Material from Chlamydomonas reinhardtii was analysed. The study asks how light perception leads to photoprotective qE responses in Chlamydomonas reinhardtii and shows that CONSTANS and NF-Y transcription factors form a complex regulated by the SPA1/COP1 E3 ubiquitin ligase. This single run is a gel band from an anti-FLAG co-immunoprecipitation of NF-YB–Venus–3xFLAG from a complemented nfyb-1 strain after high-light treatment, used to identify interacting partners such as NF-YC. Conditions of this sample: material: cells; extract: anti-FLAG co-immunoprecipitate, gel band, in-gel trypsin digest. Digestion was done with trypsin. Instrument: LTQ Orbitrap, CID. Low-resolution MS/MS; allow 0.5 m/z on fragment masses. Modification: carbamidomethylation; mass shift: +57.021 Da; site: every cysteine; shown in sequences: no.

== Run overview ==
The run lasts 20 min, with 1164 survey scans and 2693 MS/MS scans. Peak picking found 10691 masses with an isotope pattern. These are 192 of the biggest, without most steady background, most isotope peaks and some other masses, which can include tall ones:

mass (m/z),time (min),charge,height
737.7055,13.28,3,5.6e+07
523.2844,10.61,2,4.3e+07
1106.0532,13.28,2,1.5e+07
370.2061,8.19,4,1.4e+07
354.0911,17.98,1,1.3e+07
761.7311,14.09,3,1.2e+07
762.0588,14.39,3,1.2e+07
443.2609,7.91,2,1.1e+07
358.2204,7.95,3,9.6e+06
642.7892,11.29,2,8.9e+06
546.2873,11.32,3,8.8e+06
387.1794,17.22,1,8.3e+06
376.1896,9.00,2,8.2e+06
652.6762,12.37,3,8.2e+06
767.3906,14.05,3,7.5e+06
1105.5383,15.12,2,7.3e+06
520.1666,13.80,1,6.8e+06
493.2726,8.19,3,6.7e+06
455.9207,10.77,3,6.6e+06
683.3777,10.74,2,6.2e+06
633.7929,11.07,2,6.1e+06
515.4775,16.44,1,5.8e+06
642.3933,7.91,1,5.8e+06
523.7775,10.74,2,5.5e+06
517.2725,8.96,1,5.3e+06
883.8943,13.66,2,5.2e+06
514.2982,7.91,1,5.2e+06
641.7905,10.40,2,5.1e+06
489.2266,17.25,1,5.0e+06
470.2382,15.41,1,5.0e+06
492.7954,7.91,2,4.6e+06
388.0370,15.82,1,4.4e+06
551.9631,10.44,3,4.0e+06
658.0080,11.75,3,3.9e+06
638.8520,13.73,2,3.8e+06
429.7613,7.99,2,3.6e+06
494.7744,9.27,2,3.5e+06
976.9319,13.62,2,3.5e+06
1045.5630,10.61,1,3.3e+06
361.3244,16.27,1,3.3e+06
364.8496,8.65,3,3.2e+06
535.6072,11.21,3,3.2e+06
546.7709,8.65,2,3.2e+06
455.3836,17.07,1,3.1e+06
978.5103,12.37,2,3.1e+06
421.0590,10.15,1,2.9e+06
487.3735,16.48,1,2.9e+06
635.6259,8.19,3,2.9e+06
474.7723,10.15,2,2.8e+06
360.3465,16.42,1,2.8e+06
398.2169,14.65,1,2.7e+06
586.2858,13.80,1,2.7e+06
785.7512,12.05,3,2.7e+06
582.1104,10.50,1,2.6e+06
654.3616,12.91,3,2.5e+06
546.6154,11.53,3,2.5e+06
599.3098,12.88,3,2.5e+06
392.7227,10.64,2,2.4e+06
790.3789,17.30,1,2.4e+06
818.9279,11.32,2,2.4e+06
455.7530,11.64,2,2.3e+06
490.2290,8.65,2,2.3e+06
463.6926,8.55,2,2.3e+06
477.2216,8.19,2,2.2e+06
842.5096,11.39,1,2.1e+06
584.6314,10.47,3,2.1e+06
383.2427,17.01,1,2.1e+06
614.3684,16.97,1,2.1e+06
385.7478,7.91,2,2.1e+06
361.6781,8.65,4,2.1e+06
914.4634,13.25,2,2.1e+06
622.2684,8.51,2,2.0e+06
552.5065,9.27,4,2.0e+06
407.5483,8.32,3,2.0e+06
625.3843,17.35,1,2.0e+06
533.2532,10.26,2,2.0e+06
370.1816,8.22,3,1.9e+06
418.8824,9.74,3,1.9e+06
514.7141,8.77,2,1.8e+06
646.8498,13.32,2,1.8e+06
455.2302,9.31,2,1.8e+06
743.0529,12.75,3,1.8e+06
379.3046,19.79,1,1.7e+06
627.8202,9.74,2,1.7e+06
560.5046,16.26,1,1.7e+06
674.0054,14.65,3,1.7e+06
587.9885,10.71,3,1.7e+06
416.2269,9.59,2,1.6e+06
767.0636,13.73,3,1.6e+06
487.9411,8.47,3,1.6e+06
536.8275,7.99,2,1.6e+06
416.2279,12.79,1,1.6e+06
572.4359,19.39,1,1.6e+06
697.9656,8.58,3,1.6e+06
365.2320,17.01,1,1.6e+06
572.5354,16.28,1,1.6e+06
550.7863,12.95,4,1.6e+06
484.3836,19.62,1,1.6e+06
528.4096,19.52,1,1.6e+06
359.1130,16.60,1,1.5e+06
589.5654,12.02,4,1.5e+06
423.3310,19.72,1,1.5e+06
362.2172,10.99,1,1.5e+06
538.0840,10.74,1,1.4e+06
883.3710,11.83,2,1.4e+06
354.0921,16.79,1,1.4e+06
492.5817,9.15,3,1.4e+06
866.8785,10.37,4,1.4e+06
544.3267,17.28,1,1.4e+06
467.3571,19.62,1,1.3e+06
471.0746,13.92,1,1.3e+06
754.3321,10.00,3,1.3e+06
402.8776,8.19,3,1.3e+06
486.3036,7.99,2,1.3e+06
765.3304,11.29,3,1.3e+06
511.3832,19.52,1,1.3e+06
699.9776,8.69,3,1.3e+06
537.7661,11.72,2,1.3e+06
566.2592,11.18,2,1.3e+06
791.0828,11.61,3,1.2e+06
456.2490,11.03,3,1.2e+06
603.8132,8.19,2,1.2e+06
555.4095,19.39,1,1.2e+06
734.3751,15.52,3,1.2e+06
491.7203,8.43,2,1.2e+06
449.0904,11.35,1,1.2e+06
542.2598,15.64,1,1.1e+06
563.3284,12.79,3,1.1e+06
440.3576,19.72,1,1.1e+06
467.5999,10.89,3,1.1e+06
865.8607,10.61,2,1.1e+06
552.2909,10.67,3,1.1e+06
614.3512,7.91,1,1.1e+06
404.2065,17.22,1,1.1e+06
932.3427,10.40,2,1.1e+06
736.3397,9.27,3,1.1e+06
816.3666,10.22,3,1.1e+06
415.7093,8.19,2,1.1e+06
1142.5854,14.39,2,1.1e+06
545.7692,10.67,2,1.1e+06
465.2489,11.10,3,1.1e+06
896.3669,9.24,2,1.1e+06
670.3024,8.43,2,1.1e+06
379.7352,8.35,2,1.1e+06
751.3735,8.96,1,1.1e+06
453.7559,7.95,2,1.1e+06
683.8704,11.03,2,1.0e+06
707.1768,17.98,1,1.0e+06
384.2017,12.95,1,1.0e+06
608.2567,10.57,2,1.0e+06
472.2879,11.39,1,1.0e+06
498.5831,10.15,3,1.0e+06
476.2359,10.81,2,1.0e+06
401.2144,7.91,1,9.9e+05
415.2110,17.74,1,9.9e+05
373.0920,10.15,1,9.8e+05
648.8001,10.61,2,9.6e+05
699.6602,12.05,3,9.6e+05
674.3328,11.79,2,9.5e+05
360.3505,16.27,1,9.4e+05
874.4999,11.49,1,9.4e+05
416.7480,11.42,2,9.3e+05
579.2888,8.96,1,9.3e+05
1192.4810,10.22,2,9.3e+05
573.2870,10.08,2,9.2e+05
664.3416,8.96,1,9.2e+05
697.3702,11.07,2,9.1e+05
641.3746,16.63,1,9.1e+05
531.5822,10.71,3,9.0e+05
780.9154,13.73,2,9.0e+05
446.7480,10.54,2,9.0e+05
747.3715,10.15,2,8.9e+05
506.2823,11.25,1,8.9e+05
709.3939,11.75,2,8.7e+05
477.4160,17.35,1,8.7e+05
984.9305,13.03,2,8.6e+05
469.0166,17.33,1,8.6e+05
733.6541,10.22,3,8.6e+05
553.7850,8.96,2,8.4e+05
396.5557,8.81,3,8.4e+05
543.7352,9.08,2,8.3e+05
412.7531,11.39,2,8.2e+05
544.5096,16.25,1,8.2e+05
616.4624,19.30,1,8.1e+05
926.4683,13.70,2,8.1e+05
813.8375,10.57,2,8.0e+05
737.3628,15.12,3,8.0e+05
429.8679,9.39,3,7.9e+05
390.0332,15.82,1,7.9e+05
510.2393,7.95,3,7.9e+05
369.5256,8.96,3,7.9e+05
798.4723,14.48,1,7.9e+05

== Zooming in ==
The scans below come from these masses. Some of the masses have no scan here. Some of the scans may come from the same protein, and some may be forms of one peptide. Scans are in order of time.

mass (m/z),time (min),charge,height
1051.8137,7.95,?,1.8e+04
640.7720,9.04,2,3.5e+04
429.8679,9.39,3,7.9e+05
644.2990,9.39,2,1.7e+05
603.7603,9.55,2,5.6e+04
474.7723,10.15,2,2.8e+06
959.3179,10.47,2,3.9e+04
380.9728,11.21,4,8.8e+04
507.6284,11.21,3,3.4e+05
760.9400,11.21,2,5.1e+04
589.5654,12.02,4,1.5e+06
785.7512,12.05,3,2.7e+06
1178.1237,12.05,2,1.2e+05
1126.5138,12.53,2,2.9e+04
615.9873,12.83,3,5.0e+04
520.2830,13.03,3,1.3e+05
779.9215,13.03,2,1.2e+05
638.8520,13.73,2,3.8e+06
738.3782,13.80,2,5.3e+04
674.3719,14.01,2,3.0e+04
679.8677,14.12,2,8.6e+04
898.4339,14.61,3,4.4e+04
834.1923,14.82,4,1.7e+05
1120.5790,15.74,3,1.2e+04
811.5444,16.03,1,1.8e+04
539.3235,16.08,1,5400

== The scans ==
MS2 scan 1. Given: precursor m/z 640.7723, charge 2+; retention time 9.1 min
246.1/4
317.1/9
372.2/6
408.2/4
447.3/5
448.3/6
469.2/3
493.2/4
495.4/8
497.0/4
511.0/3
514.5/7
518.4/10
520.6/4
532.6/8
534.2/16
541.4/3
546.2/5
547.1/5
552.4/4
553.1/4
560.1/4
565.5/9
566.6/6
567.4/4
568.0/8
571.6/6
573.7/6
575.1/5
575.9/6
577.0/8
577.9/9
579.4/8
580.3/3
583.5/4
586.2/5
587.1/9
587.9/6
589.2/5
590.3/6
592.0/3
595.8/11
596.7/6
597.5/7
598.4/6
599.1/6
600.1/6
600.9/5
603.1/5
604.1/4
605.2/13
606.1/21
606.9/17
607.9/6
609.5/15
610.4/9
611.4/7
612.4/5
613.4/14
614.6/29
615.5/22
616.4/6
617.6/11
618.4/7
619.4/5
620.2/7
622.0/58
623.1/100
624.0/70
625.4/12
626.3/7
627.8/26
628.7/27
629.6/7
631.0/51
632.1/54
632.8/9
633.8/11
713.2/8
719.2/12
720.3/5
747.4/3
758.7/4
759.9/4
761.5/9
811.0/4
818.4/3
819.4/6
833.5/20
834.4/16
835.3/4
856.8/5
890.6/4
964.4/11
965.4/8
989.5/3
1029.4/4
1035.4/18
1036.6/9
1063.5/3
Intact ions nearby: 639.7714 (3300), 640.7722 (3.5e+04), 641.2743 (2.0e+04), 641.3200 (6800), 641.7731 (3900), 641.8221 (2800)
Assignments: 447.3: y4; 534.2: y5; 605.2: y6; 719.2: y7; 833.5: y8; 964.4: y9; 1035.4: y10; 518.4: y10 2+; 246.1: b2; 317.1: b3; 448.3: b4; 747.4: b7; 632.1: p-H2O 2+; 720.3: y7 iso1; 965.4: y9 iso1; 1036.6: y10 iso1
Sequences that fit:
  MNAMNNASDNAK | near certain
From: ATP synthase gamma chain, chloroplastic (ATPC, P12113)

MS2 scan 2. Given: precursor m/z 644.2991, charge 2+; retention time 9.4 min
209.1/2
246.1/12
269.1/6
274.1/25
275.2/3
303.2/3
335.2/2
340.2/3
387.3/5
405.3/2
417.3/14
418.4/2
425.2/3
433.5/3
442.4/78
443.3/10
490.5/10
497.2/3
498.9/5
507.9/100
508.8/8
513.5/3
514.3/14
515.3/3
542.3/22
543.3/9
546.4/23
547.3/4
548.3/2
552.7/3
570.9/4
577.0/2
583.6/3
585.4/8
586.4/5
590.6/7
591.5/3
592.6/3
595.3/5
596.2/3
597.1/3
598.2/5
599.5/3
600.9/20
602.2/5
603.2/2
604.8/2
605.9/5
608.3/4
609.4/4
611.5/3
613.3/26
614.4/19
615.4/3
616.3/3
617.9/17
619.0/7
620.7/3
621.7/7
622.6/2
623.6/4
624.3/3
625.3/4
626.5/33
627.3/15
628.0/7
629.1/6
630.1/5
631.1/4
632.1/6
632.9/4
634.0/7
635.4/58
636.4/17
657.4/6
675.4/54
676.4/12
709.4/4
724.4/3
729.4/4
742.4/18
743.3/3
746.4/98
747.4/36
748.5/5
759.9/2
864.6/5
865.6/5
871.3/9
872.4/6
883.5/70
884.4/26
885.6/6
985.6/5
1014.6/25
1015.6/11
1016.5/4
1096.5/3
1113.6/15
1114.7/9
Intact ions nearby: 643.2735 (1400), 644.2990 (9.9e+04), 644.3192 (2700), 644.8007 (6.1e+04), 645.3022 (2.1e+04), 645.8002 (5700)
Assignments: 303.2: y2; 417.3: y3; 546.4: y4; 675.4: y5; 746.4: y6; 883.5: y7; 442.4: y7 2+; 1014.6: y8; 507.9: y8 2+; 600.9: y9 2+; 274.1: b2; 405.3: b3; 542.3: b4; 613.3: b5; 742.4: b6; 871.3: b7; 1113.6: b9; 657.4: y5-H2O; 729.4: y6-NH3; 387.3: b3-H2O; 595.3: b5-H2O; 724.4: b6-H2O; 1096.5: b9-NH3; 246.1: a2; 514.3: a4; 635.4: p-H2O 2+; 418.4: y3 iso1; 543.3: b4 iso1; 547.3: y4 iso1; 676.4: y5 iso1; 743.3: b6 iso1; 747.4: y6 iso1; 872.4: b7 iso1; 884.4: y7 iso1; 1015.6: y8 iso1; 1114.7: b9 iso1
Sequences that fit:
  SWMHAEENKR | near certain
From: Transcription factor CBF/NF-Y/archaeal histone domain-containing protein (CHLRE_12g556400v5, A0A2K3D5T2)

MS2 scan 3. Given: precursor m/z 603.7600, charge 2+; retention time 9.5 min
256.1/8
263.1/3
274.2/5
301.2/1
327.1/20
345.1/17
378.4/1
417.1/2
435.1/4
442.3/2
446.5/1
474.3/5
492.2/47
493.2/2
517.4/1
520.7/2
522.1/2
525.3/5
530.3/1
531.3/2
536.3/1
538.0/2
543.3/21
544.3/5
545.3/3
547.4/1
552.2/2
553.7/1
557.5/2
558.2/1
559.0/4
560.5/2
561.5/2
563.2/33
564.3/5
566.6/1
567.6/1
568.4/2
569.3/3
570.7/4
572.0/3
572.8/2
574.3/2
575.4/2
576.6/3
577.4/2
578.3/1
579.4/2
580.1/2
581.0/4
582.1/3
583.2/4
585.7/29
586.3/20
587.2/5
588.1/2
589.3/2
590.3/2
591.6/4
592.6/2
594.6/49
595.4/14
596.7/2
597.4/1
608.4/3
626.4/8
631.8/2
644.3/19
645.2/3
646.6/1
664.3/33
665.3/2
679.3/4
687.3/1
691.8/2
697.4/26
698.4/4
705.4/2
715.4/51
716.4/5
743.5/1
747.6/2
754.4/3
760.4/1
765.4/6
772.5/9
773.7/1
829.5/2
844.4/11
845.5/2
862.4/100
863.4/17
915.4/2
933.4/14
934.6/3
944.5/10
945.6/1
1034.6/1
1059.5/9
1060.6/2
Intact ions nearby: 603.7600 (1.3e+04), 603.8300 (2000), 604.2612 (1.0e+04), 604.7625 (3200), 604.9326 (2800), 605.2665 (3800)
Assignments: 263.1: y2; 435.1: y4; 492.2: y5; 563.2: y6; 664.3: y7; 765.4: y8; 862.4: y9; 933.4: y10; 274.2: b3; 345.1: b4; 442.3: b5; 543.3: b6; 644.3: b7; 715.4: b8; 772.5: b9; 944.5: b11; 1059.5: b12; 844.4: y9-H2O; 256.1: b3-H2O; 327.1: b4-H2O; 525.3: b6-H2O; 626.4: b7-H2O; 697.4: b8-H2O; 754.4: b9-H2O; 594.6: p-H2O 2+; 493.2: y5 iso1; 544.3: b6 iso1; 564.3: y6 iso1; 645.2: b7 iso1; 665.3: y7 iso1; 698.4: b8-H2O iso1; 716.4: b8 iso1; 773.7: b9 iso1; 845.5: y9-H2O iso1; 863.4: y9 iso1; 934.6: y10 iso1; 945.6: b11 iso1; 1060.6: b12 iso1
Sequences that fit:
  TATAPTTAGGDDE | near certain
From: Ribosome production factor 2 homolog (CHLRE_03g197000v5, A8IWU0)

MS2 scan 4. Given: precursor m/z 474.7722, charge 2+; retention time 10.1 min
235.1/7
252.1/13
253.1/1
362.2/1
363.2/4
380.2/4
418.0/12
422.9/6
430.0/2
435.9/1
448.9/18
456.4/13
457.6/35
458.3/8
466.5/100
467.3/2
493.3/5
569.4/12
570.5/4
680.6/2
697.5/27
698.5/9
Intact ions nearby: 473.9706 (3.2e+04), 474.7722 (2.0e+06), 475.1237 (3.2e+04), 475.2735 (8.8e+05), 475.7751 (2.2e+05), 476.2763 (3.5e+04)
Assignments: 456.4: y4; 569.4: y5; 697.5: y6; 418.0: y7 2+; 252.1: b2; 380.2: b3; 493.3: b4; 680.6: y6-NH3; 235.1: b2-NH3; 362.2: b3-H2O; 363.2: b3-NH3; 570.5: y5 iso1; 698.5: y6 iso1
Sequences that fit:
  NHQLPLAR | near certain
From: Transcription factor CBF/NF-Y/archaeal histone domain-containing protein (CHLRE_12g556400v5, A0A2K3D5T2)

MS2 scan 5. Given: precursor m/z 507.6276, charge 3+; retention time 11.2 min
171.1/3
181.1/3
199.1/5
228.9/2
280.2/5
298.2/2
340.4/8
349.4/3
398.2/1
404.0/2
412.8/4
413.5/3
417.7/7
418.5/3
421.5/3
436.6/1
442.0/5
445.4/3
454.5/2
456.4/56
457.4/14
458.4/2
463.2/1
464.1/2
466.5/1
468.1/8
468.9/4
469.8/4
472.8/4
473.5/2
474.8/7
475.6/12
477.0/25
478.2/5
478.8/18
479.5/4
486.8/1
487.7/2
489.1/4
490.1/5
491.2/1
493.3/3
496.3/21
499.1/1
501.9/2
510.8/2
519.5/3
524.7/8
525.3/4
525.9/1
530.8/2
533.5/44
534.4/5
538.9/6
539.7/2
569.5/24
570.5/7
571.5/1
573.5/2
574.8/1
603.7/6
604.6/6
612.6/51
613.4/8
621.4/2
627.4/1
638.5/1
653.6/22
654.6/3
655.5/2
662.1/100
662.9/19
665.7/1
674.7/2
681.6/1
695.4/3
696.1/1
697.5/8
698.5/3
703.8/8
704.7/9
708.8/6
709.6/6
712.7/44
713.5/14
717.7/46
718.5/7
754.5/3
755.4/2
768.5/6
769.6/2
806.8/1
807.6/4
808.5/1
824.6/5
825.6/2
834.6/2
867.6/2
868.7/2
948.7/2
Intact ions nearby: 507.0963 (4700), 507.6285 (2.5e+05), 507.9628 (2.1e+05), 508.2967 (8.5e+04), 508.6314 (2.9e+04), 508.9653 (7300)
Relative to scan 4, this peptide measures about 572.33 Da heavier. Shared peaks include that scan's y4, y5 and y6. Moved by the same mass: that scan's b2 to 824.6 (b7 here).
Assignments: 456.4: y4; 569.5: y5; 697.5: y6; 349.4: y6 2+; 834.6: y7; 474.8: y8 2+; 538.9: y9 2+; 612.6: y10 2+; 662.1: y11 2+; 712.7: y12 2+; 199.1: b2; 298.2: b3; 445.4: b4; 824.6: b7; 477.0: b8 2+; 533.5: b9 2+; 653.6: y11-NH3 2+; 280.2: b3-H2O; 457.4: y4 iso1; 570.5: y5 iso1; 698.5: y6 iso1; 825.6: b7 iso1
Sequences that fit:
  PTVFKNHQLPLAR | near certain
From: Transcription factor CBF/NF-Y/archaeal histone domain-containing protein (CHLRE_12g556400v5, A0A2K3D5T2)

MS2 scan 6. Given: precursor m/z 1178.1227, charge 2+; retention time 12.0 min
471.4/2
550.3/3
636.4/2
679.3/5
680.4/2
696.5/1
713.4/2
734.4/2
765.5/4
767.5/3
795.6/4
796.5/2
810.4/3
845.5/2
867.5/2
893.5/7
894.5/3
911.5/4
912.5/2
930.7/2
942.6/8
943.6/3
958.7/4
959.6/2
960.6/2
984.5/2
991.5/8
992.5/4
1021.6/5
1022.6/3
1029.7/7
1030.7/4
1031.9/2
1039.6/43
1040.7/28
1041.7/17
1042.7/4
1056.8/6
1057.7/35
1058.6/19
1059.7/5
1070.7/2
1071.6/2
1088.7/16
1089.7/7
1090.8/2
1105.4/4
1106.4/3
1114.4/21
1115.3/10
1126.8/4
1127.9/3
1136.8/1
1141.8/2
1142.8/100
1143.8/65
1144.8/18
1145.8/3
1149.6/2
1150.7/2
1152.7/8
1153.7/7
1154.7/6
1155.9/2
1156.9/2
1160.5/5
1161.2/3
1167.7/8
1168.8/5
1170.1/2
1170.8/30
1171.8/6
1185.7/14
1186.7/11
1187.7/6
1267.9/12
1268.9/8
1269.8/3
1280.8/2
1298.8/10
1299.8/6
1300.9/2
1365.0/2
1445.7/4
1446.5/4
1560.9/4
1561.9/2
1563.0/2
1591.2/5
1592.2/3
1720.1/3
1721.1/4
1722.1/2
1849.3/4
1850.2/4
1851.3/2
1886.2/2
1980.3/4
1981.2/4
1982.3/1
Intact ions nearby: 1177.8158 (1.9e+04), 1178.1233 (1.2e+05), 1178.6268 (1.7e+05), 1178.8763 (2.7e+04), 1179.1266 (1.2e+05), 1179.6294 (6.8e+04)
Assignments: 636.4: y5; 765.5: y6; 991.5: y8; 1088.7: y9; 1185.7: y10; 1298.8: y11; 1560.9: y13; 1056.8: y18 2+; 471.4: b5; 696.5: b7; 795.6: b8; 958.7: b9; 1057.7: b10; 1170.8: b11; 1267.9: b12; 1720.1: b16; 1070.7: y9-H2O; 1167.7: y10-H2O; 550.3: b6-H2O; 1039.6: b10-H2O; 1152.7: b11-H2O; 767.5: a8; 1029.7: a10; 1142.8: a11; 796.5: b8 iso1; 959.6: b9 iso1; 992.5: y8 iso1; 1058.6: b10 iso1; 1089.7: y9 iso1; 1168.8: y10-H2O iso1; 1171.8: b11 iso1; 1186.7: y10 iso1; 1268.9: b12 iso1; 1299.8: y11 iso1; 1561.9: y13 iso1; 1721.1: b16 iso1
Sequences that fit:
  GSVRAPQVYVLPPPEEEMTKK | near certain

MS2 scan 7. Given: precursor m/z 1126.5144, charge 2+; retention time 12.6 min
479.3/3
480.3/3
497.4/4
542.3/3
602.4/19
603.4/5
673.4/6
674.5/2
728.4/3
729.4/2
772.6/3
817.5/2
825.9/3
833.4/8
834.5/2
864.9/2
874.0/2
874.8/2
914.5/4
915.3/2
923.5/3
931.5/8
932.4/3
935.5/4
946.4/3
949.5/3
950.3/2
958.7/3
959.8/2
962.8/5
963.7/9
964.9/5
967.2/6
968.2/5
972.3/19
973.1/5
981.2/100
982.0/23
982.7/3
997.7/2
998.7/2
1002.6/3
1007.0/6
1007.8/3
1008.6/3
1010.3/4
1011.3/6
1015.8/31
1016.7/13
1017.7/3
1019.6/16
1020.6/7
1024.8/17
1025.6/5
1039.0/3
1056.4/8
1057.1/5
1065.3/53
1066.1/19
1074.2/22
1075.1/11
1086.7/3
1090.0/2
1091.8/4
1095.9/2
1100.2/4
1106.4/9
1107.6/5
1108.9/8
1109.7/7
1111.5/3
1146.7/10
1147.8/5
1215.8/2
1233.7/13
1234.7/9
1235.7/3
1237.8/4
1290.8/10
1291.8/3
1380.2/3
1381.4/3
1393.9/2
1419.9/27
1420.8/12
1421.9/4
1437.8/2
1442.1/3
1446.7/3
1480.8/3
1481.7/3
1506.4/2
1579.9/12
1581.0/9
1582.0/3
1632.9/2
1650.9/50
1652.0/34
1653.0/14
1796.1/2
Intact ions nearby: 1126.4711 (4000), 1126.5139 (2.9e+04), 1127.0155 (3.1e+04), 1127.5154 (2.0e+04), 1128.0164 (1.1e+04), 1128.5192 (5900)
Assignments: 602.4: y6; 673.4: y7; 833.4: y8; 1019.6: y10; 1106.4: y11; 1393.9: y13; 1480.8: y14; 772.6: b7; 1015.8: b9; 1146.7: b10; 1233.7: b11; 1290.8: b12; 1419.9: b13; 1579.9: b14; 1650.9: b15; 981.2: b18 2+; 1024.8: b19 2+; 1074.2: b20 2+; 1002.6: y10-NH3; 997.7: b9-H2O; 1215.8: b11-H2O; 1632.9: b15-H2O; 972.3: b18-H2O 2+; 1065.3: b20-H2O 2+; 603.4: y6 iso1; 674.5: y7 iso1; 834.5: y8 iso1; 1016.7: b9 iso1; 1020.6: y10 iso1; 1107.6: y11 iso1; 1147.8: b10 iso1; 1234.7: b11 iso1; 1291.8: b12 iso1; 1420.8: b13 iso1; 1481.7: y14 iso1; 1581.0: b14 iso1; 1652.0: b15 iso1
Sequences that fit:
  TLLEGEESRMSGECAPNVSVS | near certain
From: Keratin, type II cytoskeletal 1 (KRT1, P04264, Homo sapiens) (or a close relative), a common contaminant

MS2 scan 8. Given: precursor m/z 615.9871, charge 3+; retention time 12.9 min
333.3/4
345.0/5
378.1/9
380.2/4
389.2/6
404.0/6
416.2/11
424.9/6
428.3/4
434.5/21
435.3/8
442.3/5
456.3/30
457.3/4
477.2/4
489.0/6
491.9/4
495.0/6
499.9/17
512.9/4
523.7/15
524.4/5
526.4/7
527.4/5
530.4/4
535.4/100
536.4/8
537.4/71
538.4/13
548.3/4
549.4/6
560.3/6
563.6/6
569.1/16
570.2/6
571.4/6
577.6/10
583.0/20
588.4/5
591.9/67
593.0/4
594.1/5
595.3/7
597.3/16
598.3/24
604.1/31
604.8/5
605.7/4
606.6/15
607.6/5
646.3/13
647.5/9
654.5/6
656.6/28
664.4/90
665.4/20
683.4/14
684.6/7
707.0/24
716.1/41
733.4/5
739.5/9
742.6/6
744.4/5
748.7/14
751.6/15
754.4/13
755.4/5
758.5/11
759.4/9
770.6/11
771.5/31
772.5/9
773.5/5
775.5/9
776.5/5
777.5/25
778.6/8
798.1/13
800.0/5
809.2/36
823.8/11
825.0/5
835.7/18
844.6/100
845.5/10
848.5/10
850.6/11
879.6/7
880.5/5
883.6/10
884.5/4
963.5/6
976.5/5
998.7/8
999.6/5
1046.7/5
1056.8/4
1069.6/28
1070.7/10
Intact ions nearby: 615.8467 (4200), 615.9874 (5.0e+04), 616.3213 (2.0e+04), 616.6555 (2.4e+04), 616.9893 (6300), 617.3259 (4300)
Assignments: 333.3: y3; 434.5: y4; 535.4: y5; 664.4: y6; 777.5: y7; 848.5: y8; 963.5: y9; 716.1: y13 2+; 751.6: y14 2+; 809.2: y15 2+; 844.6: y16 2+; 416.2: b5; 770.6: b8; 883.6: b9; 442.3: b9 2+; 998.7: b10; 499.9: b10 2+; 1069.6: b11; 591.9: b12 2+; 656.6: b13 2+; 850.6: b17 2+; 583.0: b12-H2O 2+; 798.1: b16-H2O 2+; 707.0: b14 2+ or y13-H2O 2+; 435.3: y4 iso1; 536.4: y5 iso1; 665.4: y6 iso1; 778.6: y7 iso1; 884.5: b9 iso1; 999.6: b10 iso1; 1070.7: b11 iso1
Sequences that fit:
  SAADAPKELDALETTVSK | near certain
From: Sugar phosphate transporter domain-containing protein (CHLRE_01g045550v5, A8HN02)

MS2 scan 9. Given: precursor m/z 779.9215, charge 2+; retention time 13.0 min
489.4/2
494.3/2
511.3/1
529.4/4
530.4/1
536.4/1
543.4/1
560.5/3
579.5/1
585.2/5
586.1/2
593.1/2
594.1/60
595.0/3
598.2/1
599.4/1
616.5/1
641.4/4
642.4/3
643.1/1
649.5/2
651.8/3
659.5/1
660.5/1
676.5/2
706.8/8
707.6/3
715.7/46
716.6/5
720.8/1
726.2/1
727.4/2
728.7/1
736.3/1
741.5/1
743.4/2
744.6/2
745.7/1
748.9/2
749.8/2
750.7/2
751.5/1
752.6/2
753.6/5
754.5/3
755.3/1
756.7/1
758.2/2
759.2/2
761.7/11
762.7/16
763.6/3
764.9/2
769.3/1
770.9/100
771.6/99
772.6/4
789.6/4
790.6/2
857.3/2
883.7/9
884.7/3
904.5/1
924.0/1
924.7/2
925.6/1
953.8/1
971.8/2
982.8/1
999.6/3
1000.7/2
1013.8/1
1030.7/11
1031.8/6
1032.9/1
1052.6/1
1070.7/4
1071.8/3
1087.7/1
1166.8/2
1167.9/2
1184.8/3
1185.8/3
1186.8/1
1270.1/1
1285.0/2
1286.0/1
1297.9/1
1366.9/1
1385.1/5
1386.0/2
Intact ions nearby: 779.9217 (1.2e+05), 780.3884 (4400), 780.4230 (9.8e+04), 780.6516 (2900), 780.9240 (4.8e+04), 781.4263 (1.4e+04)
Assignments: 560.5: y5; 883.7: y8; 1030.7: y9; 594.1: y10 2+; 715.7: y12 2+; 529.4: b4; 789.6: b6; 999.6: b8; 1070.7: b9; 1184.8: b10; 752.6: y7-H2O; 753.6: y7-NH3; 761.7: a6; 770.9: p-H2O 2+; 530.4: b4 iso1; 754.5: y7-NH3 iso1; 790.6: b6 iso1; 884.7: y8 iso1; 1000.7: b8 iso1; 1031.8: y9 iso1; 1071.8: b9 iso1
Sequences that fit:
  EQDRFLPIANISR | near certain
From: CCAAT-box binding factor HAP3-like protein (HAP3, A0A0I9QPW6)

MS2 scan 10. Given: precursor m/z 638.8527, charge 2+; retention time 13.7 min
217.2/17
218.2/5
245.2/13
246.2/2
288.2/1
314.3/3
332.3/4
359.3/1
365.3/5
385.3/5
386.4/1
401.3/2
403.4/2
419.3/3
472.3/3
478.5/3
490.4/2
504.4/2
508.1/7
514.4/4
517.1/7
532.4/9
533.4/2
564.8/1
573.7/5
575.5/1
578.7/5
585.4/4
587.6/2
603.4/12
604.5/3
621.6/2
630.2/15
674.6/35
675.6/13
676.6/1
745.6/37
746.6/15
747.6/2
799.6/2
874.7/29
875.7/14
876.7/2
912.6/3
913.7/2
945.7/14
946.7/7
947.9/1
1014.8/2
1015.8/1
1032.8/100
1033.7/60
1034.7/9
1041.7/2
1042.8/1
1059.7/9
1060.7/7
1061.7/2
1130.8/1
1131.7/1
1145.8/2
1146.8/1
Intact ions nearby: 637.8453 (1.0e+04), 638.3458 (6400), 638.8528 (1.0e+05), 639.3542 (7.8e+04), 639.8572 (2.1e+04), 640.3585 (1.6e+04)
Assignments: 365.3: y3; 478.5: y4; 674.6: y6; 745.6: y7; 874.7: y8; 945.7: y9; 1032.8: y10; 517.1: y10 2+; 573.7: y11 2+; 245.2: b2; 332.3: b3; 403.4: b4; 532.4: b5; 603.4: b6; 799.6: b8; 912.6: b9; 1059.7: b10; 1014.8: y10-H2O; 314.3: b3-H2O; 385.3: b4-H2O; 514.4: b5-H2O; 585.4: b6-H2O; 1041.7: b10-H2O; 217.2: a2; 504.4: a5; 630.2: p-H2O 2+; 386.4: b4-H2O iso1; 533.4: b5 iso1; 604.5: b6 iso1; 675.6: y6 iso1; 746.6: y7 iso1; 875.7: y8 iso1; 913.7: b9 iso1; 946.7: y9 iso1; 1033.7: y10 iso1; 1042.8: b10-H2O iso1; 1060.7: b10 iso1
Sequences that fit:
  MISAEAPVLFAK | near certain
From: Transcription factor CBF/NF-Y/archaeal histone domain-containing protein (CHLRE_12g556400v5, A0A2K3D5T2)

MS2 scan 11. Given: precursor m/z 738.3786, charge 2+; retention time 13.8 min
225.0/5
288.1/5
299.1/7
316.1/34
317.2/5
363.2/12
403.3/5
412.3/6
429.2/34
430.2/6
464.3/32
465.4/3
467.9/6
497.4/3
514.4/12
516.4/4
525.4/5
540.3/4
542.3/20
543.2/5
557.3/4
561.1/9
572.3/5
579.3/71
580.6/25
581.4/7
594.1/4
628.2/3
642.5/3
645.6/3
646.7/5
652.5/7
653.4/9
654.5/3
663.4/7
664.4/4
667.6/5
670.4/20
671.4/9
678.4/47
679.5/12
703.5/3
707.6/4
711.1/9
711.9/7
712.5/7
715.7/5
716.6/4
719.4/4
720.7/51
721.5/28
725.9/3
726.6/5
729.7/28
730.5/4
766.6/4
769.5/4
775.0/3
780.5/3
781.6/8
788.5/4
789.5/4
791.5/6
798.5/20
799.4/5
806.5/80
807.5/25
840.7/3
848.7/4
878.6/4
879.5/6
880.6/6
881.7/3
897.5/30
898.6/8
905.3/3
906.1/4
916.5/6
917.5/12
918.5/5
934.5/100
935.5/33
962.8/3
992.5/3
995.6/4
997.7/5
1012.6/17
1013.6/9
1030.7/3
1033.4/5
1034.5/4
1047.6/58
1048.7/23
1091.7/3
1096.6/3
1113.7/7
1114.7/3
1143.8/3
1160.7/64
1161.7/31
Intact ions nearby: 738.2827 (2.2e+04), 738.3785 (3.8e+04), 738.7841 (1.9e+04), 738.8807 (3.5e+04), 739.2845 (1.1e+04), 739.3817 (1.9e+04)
Assignments: 363.2: y3; 464.3: y4; 579.3: y5; 678.4: y6; 806.5: y7; 934.5: y8; 1047.6: y9; 1160.7: y10; 316.1: b2; 429.2: b3; 542.3: b4; 670.4: b5; 798.5: b6; 897.5: b7; 1012.6: b8; 1113.7: b9; 788.5: y7-H2O; 789.5: y7-NH3; 916.5: y8-H2O; 917.5: y8-NH3; 652.5: b5-H2O; 653.4: b5-NH3; 780.5: b6-H2O; 879.5: b7-H2O; 880.6: b7-NH3; 995.6: b8-NH3; 1096.6: b9-NH3; 288.1: a2; 514.4: a4; 642.5: a5; 729.7: p-H2O 2+; 430.2: b3 iso1; 465.4: y4 iso1; 543.2: b4 iso1; 654.5: b5-NH3 iso1; 671.4: b5 iso1; 679.5: y6 iso1; 799.4: b6 iso1; 807.5: y7 iso1; 881.7: b7-NH3 iso1; 898.6: b7 iso1; 918.5: y8-NH3 iso1; 935.5: y8 iso1; 1013.6: b8 iso1; 1048.7: y9 iso1; 1114.7: b9 iso1; 1161.7: y10 iso1
Sequences that fit:
  WELLQQVDTSTR | near certain
From: Keratin, type II cytoskeletal 1 (KRT1, P04264, Homo sapiens) (or a close relative), a common contaminant

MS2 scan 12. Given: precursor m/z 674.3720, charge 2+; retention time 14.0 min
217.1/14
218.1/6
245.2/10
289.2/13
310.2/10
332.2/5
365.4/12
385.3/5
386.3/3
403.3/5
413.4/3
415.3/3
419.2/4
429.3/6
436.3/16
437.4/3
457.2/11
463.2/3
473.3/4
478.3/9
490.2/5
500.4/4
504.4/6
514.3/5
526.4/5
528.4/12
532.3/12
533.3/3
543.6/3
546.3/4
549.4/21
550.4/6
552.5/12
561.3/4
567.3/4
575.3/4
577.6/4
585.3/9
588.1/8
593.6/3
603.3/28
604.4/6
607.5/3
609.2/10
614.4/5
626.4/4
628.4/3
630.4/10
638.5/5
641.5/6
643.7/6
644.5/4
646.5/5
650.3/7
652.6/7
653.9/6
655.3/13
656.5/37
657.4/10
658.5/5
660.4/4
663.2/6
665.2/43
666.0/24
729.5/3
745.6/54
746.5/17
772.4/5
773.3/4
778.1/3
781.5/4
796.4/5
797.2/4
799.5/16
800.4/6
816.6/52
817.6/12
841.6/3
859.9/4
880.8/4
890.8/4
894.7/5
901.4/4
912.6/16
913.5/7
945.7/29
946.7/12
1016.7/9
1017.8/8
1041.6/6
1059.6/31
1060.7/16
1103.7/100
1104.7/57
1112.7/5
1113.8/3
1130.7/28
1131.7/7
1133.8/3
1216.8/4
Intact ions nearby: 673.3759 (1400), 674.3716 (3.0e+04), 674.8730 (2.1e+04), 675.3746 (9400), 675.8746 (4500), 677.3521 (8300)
Against scan 10, the neutral mass is about 71.04 Da heavier. Shared peaks include scan 10's b2, b3, b4, b5, b6, b8, b9 and b10. Moved by the same mass: that scan's y3 to 436.3 (y4 here), y4 to 549.4 (y5 here), y6 to 745.6 (y7 here), y7 to 816.6 (y8 here), y8 to 945.7 (y9 here).
Assignments: 289.2: y3; 436.3: y4; 549.4: y5; 745.6: y7; 816.6: y8; 945.7: y9; 1016.7: y10; 1103.7: y11; 552.5: y11 2+; 1216.8: y12; 609.2: y12 2+; 245.2: b2; 332.2: b3; 403.3: b4; 532.3: b5; 603.3: b6; 799.5: b8; 912.6: b9; 1059.6: b10; 1130.7: b11; 385.3: b4-H2O; 514.3: b5-H2O; 585.3: b6-H2O; 781.5: b8-H2O; 1041.6: b10-H2O; 1112.7: b11-H2O; 504.4: a5; 665.2: p-H2O 2+; 437.4: y4 iso1; 533.3: b5 iso1; 550.4: y5 iso1; 604.4: b6 iso1; 746.5: y7 iso1; 800.4: b8 iso1; 817.6: y8 iso1; 913.5: b9 iso1; 946.7: y9 iso1; 1017.8: y10 iso1; 1060.7: b10 iso1; 1104.7: y11 iso1; 1113.8: b11-H2O iso1; 1131.7: b11 iso1
Sequences that fit:
  MISAEAPVLFAKA | near certain
From: Transcription factor CBF/NF-Y/archaeal histone domain-containing protein (CHLRE_12g556400v5, A0A2K3D5T2)

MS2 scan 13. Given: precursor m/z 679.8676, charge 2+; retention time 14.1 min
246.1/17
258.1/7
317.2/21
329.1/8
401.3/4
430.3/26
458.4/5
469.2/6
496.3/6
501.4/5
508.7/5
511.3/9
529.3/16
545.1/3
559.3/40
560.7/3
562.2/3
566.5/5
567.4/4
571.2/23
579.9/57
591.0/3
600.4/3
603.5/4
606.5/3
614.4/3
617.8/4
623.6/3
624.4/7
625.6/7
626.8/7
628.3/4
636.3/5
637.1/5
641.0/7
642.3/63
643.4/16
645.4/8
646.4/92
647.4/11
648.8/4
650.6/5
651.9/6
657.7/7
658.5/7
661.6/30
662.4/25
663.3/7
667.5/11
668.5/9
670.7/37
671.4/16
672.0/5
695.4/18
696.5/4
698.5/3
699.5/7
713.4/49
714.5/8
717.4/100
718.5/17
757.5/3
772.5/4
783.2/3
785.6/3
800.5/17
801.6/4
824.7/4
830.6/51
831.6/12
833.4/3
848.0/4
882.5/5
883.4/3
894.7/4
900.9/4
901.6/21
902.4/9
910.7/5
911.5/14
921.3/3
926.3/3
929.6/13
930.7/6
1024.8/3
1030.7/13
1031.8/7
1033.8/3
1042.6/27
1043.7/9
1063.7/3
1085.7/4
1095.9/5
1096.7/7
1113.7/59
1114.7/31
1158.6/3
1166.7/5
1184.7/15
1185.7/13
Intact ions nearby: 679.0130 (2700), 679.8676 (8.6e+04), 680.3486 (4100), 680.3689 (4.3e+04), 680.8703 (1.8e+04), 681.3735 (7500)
Assignments: 246.1: y2; 317.2: y3; 430.3: y4; 559.3: y5; 646.4: y6; 717.4: y7; 830.6: y8; 901.6: y9; 1030.7: y10; 1158.6: y11; 579.9: y11 2+; 458.4: b4; 529.3: b5; 642.3: b6; 713.4: b7; 800.5: b8; 929.6: b9; 1042.6: b10; 1113.7: b11; 1184.7: b12; 699.5: y7-H2O; 511.3: b5-H2O; 624.4: b6-H2O; 695.4: b7-H2O; 911.5: b9-H2O; 1166.7: b12-H2O; 614.4: a6; 772.5: a8; 670.7: p-H2O 2+; 643.4: b6 iso1; 647.4: y6 iso1; 714.5: b7 iso1; 718.5: y7 iso1; 801.6: b8 iso1; 831.6: y8 iso1; 902.4: y9 iso1; 930.7: b9 iso1; 1031.8: y10 iso1; 1043.7: b10 iso1; 1114.7: b11 iso1; 1185.7: b12 iso1
Sequences that fit:
  SLQEALASELAAR | near certain
From: ATP synthase gamma chain, chloroplastic (ATPC, P12113)

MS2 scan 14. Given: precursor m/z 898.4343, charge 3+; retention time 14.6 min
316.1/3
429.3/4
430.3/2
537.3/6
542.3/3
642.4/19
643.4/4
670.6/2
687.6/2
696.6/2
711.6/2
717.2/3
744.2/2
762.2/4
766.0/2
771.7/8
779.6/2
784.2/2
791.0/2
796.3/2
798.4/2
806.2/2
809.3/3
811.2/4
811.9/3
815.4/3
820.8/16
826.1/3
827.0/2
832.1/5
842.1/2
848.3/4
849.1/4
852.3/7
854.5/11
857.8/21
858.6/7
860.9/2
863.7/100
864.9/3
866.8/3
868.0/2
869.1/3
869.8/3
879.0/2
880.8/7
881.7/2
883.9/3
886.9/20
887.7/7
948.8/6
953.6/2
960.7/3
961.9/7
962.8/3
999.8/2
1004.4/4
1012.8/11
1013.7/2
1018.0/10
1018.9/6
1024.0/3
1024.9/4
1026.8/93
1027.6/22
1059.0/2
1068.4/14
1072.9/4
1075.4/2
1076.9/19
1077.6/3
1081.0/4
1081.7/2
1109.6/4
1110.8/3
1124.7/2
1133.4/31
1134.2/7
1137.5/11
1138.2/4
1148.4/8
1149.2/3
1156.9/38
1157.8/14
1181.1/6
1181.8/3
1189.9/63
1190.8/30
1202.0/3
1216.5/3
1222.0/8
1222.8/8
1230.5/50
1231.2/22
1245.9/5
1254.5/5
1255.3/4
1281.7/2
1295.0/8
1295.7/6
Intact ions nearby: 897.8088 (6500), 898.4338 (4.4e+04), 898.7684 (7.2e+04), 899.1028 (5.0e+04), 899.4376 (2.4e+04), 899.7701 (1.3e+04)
Assignments: 642.4: y5; 1076.9: y18 2+; 1133.4: y19 2+; 1189.9: y20 2+; 670.6: b5; 1026.8: b17 2+; 1156.9: b19 2+; 1230.5: b20 2+; 820.8: b20 3+; 1295.0: b21 2+; 863.7: b21 3+; 857.8: b21-H2O 3+; 1012.8: b8 or y17 2+; 643.4: y5 iso1
Sequences that fit:
  WELLQQVDTSTRTHNLEPYFES | near certain
From: Keratin, type II cytoskeletal 1 (KRT1, P04264, Homo sapiens) (or a close relative), a common contaminant

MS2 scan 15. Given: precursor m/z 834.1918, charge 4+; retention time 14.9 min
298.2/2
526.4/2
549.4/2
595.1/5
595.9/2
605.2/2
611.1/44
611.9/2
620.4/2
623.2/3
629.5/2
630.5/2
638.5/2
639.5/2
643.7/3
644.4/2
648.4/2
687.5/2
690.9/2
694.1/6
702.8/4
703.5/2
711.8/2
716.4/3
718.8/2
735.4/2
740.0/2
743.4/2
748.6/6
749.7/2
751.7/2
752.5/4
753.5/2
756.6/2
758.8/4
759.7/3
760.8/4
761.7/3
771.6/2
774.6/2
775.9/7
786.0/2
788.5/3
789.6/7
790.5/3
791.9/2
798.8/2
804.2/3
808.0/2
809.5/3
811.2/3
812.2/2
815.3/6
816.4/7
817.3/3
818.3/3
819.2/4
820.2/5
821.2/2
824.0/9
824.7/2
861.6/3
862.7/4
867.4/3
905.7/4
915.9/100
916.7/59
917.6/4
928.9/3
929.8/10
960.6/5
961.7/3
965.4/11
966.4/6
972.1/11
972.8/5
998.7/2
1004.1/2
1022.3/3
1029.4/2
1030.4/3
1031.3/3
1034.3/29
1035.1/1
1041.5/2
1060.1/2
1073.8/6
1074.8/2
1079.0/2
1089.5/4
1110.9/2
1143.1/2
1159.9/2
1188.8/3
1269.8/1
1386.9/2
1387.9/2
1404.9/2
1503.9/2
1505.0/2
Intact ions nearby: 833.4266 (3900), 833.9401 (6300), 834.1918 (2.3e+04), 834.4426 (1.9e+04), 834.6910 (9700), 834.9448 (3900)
Assignments: 915.9: y16 2+; 611.1: y16 3+; 965.4: y17 2+; 620.4: b5; 748.6: b6; 861.6: b7; 960.6: b8; 1089.5: b9; 1188.8: b10; 1404.9: b12; 749.7: b6 iso1; 961.7: b8 iso1
Sequences that fit:
  SFWQAQLVEVSEVPPDPTVFKNHQLPLAR picked at isotope +1 | very likely
  SFWQAQLVEVSEVPPDPTVFKN[+0.9840]HQLPLAR | long shot
From: Transcription factor CBF/NF-Y/archaeal histone domain-containing protein (CHLRE_12g556400v5, A0A2K3D5T2)

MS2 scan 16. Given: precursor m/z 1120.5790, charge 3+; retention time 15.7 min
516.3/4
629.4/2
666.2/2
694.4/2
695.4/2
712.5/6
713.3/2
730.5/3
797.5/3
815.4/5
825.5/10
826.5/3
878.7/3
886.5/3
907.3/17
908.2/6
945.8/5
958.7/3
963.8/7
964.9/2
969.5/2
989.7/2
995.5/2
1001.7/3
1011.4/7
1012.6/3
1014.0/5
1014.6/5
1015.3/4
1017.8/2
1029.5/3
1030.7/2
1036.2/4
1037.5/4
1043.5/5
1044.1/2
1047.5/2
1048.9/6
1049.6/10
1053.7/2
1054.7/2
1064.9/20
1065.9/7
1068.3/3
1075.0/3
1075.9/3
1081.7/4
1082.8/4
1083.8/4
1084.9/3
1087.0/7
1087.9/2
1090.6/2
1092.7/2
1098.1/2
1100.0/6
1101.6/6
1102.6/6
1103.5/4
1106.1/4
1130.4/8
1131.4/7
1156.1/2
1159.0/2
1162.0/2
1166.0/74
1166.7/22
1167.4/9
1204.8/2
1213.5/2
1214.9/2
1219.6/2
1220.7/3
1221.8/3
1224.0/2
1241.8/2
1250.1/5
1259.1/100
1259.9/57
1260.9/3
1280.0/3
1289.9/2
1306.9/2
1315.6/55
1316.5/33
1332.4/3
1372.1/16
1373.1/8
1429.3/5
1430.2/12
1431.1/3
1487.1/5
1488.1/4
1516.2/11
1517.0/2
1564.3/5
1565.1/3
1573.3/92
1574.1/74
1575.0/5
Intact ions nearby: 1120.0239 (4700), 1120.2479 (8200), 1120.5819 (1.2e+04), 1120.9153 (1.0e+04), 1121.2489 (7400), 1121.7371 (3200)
Assignments: 907.3: y15 2+; 1064.9: y18 2+; 1130.4: y19 2+; 1166.0: y20 2+; 1259.1: y21 2+; 1372.1: y23 2+; 1429.3: y24 2+; 1573.3: y27 2+; 730.5: b7; 1029.5: b9; 825.5: b8-H2O; 1011.4: b9-H2O; 1213.5: b11-H2O; 1315.6: y22 2+ or b12-NH3; 826.5: b8-H2O iso1; 1030.7: b9 iso1
Sequences that fit:
  TIN[+0.9840]GDDLLWAMTTLGFEEYLEPLKLYLAK picked at isotope +1 | very likely
From: CCAAT-box binding factor HAP3-like protein (HAP3, A0A0I9QPW6)

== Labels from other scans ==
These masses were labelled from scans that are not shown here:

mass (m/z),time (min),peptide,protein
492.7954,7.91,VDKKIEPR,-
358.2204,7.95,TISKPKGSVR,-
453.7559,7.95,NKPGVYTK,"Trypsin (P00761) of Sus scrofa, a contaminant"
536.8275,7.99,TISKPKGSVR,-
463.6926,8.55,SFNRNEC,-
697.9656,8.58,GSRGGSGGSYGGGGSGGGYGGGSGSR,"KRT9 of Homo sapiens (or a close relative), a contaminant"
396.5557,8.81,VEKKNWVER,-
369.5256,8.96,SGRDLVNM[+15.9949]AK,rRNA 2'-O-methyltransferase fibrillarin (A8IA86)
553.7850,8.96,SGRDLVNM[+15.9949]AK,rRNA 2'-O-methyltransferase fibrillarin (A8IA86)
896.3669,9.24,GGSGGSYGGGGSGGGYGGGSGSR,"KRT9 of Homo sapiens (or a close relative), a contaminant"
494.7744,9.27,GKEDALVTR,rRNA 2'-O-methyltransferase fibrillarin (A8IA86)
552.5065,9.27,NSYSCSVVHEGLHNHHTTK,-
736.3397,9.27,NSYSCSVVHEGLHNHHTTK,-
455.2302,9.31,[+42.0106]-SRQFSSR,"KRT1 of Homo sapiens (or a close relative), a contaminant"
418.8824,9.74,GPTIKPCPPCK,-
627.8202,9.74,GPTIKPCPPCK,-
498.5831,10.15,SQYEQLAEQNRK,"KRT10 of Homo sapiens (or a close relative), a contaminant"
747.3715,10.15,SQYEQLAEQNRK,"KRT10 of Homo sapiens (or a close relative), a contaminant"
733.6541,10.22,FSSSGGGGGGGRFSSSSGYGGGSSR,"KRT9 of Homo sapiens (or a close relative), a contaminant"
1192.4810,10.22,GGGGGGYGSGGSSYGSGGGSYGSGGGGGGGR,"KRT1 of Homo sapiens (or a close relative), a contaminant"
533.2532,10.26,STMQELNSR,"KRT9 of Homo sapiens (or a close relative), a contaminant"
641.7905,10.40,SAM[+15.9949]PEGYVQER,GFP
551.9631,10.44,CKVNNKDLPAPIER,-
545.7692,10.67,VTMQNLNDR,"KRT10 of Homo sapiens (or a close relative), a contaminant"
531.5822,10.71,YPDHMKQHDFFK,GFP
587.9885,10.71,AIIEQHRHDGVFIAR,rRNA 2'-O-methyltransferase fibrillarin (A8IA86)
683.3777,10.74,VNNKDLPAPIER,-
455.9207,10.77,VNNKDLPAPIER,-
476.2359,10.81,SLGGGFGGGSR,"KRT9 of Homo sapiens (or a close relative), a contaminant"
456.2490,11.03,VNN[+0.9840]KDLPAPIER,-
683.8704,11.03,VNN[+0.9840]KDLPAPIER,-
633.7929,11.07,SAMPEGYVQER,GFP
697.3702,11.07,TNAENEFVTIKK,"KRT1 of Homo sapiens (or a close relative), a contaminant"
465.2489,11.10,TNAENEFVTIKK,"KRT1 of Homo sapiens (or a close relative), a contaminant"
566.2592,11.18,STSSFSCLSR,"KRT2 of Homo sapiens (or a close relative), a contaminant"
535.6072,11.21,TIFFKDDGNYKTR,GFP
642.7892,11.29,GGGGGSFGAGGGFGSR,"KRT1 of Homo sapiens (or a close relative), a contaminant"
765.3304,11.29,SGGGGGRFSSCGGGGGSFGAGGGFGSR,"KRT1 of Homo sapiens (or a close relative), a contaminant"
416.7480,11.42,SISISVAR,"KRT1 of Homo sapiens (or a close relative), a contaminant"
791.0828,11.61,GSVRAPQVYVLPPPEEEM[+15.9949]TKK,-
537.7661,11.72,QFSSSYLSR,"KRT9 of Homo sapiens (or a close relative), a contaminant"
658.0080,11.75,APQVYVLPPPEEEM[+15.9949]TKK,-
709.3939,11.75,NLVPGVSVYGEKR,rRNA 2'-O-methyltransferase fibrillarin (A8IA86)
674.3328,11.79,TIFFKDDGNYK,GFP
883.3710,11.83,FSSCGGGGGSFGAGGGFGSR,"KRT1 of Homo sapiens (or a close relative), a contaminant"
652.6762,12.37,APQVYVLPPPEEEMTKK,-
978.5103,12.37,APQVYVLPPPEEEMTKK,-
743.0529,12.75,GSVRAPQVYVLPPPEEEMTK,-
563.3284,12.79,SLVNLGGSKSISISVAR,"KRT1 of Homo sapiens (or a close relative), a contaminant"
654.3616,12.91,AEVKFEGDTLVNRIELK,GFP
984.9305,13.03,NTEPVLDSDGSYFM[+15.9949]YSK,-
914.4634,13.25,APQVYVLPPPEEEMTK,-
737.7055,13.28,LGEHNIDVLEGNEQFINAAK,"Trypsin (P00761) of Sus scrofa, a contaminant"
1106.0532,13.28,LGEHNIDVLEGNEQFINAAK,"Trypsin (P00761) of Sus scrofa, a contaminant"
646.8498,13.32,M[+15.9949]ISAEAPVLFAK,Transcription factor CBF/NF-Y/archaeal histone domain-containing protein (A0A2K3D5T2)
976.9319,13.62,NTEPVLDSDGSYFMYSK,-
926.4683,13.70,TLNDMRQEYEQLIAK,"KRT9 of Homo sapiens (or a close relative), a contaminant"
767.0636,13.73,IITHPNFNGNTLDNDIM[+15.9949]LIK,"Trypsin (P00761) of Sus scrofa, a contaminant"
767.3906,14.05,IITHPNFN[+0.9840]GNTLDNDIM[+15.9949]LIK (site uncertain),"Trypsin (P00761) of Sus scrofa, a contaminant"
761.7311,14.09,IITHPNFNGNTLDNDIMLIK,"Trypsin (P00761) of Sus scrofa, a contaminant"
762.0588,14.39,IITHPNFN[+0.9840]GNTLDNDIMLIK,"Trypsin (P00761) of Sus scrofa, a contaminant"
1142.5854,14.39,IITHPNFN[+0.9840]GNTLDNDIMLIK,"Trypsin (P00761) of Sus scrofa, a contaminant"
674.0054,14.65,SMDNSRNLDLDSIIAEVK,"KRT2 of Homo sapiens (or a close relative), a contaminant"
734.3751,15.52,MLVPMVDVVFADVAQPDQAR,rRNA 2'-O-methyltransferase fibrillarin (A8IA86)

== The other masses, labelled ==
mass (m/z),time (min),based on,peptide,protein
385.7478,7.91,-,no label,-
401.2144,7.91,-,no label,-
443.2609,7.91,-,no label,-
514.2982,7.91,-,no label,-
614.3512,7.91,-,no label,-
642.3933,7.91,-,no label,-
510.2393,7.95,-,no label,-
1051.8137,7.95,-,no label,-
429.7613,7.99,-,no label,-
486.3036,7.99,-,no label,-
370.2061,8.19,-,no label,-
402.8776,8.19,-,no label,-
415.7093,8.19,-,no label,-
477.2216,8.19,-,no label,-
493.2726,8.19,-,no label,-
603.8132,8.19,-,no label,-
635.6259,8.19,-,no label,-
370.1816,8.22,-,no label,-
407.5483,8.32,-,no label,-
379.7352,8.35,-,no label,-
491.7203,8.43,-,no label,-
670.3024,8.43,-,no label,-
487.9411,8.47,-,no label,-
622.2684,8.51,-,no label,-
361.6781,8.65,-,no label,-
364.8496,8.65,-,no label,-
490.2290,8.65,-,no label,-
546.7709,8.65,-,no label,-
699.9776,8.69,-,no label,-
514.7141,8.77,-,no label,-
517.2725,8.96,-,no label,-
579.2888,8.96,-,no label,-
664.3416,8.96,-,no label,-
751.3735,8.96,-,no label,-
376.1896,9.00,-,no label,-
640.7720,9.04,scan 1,MNAMNNASDNAK,ATPC
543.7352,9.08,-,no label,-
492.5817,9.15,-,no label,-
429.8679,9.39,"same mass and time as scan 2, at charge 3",SWMHAEENKR,Transcription factor CBF/NF-Y/archaeal histone domain-containing protein (A0A2K3D5T2)
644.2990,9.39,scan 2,SWMHAEENKR,Transcription factor CBF/NF-Y/archaeal histone domain-containing protein (A0A2K3D5T2)
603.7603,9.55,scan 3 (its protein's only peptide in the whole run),TATAPTTAGGDDE,Ribosome production factor 2 homolog (A8IWU0) (rests on one peptide)
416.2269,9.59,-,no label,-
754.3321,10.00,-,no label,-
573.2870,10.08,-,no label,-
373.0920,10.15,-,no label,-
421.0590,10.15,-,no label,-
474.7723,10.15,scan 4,NHQLPLAR,Transcription factor CBF/NF-Y/archaeal histone domain-containing protein (A0A2K3D5T2)
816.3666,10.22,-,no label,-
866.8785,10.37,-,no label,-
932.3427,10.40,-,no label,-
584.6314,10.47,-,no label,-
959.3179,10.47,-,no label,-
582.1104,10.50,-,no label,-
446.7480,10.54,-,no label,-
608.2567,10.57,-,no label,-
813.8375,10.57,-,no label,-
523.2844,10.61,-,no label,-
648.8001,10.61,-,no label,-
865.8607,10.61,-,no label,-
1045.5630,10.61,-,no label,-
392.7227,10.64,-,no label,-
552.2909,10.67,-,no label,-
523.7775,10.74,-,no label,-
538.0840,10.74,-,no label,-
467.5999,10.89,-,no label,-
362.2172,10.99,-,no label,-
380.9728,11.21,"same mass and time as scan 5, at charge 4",PTVFKNHQLPLAR,Transcription factor CBF/NF-Y/archaeal histone domain-containing protein (A0A2K3D5T2)
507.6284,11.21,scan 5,PTVFKNHQLPLAR,Transcription factor CBF/NF-Y/archaeal histone domain-containing protein (A0A2K3D5T2)
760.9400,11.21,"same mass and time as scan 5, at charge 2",PTVFKNHQLPLAR,Transcription factor CBF/NF-Y/archaeal histone domain-containing protein (A0A2K3D5T2)
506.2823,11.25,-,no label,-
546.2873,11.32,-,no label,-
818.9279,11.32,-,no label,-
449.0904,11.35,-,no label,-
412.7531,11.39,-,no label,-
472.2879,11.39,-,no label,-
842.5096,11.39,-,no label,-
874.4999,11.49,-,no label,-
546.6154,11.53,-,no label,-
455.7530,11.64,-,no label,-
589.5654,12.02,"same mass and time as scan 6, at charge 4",GSVRAPQVYVLPPPEEEMTKK,-
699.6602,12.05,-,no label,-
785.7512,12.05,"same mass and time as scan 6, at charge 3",GSVRAPQVYVLPPPEEEMTKK,-
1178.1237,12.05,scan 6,GSVRAPQVYVLPPPEEEMTKK,-
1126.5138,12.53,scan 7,TLLEGEESRMSGECAPNVSVS,"KRT1 of Homo sapiens (or a close relative), a contaminant"
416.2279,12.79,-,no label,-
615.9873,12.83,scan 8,SAADAPKELDALETTVSK,Sugar phosphate transporter domain-containing protein (A8HN02)
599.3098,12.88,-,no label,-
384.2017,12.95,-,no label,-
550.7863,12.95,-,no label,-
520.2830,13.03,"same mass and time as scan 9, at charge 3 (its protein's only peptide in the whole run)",EQDRFLPIANISR,HAP3 (rests on one peptide)
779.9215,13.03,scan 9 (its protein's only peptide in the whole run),EQDRFLPIANISR,HAP3 (rests on one peptide)
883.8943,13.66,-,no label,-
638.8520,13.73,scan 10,MISAEAPVLFAK,Transcription factor CBF/NF-Y/archaeal histone domain-containing protein (A0A2K3D5T2)
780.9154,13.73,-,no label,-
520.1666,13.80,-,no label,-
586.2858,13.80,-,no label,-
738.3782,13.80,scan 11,WELLQQVDTSTR,"KRT1 of Homo sapiens (or a close relative), a contaminant"
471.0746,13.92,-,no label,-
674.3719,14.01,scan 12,MISAEAPVLFAKA,Transcription factor CBF/NF-Y/archaeal histone domain-containing protein (A0A2K3D5T2)
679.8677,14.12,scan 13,SLQEALASELAAR,ATPC
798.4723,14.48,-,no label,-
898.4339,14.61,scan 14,WELLQQVDTSTRTHNLEPYFES,"KRT1 of Homo sapiens (or a close relative), a contaminant"
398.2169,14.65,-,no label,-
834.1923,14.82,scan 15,SFWQAQLVEVSEVPPDPTVFKNHQLPLAR picked at isotope +1,Transcription factor CBF/NF-Y/archaeal histone domain-containing protein (A0A2K3D5T2)
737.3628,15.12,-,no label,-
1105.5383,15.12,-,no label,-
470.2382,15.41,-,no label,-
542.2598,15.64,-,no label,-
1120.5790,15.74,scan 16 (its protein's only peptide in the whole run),TIN[+0.9840]GDDLLWAMTTLGFEEYLEPLKLYLAK picked at isotope +1,HAP3 (rests on one peptide)
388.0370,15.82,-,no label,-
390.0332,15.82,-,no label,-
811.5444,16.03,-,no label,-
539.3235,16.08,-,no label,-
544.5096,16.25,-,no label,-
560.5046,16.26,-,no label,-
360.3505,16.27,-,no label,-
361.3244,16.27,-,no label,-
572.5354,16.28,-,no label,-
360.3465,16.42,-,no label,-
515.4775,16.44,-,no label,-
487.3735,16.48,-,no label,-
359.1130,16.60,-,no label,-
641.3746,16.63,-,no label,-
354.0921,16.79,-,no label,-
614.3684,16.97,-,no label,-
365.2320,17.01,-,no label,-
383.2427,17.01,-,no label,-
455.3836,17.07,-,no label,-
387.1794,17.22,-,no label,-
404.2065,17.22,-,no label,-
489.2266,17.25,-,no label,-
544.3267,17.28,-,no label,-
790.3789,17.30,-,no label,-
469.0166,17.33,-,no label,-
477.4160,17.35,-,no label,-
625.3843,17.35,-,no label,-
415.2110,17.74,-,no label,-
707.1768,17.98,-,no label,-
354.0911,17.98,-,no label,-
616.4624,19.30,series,"probably a PEG-type polymer or detergent, one of a series 44.026 Da apart in neutral mass",-
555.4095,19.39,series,"probably a PEG-type polymer or detergent, one of a series 44.026 Da apart in neutral mass",-
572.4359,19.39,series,"probably a PEG-type polymer or detergent, one of a series 44.026 Da apart in neutral mass",-
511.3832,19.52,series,"probably a PEG-type polymer or detergent, one of a series 44.026 Da apart in neutral mass",-
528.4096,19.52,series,"probably a PEG-type polymer or detergent, one of a series 44.026 Da apart in neutral mass",-
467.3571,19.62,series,"probably a PEG-type polymer or detergent, one of a series 44.026 Da apart in neutral mass",-
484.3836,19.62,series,"probably a PEG-type polymer or detergent, one of a series 44.026 Da apart in neutral mass",-
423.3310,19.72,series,"probably a PEG-type polymer or detergent, one of a series 44.026 Da apart in neutral mass",-
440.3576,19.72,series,"probably a PEG-type polymer or detergent, one of a series 44.026 Da apart in neutral mass",-
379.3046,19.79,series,"probably a PEG-type polymer or detergent, one of a series 44.026 Da apart in neutral mass",-

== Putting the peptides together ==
- Scans 1 and 13: 2 peptides of ATP synthase gamma chain, chloroplastic (ATPC, P12113). These scans cover residues 300-324 of its 358 residues.
- Scans 2, 4, 5, 10, 12 and 15: 6 peptides of Transcription factor CBF/NF-Y/archaeal histone domain-containing protein (CHLRE_12g556400v5, A0A2K3D5T2). These scans cover residues 28-56, 69-81 and 93-102 of its 296 residues.
- Scans 7, 11 and 14: 3 peptides of Keratin, type II cytoskeletal 1 (KRT1, P04264, Homo sapiens), a common contaminant. These scans cover residues 212-233 and 484-504 of its 644 residues.
- Scans 9 and 16: 2 peptides of CCAAT-box binding factor HAP3-like protein (HAP3, A0A0I9QPW6). These scans cover residues 17-29 and 75-103 of its 209 residues.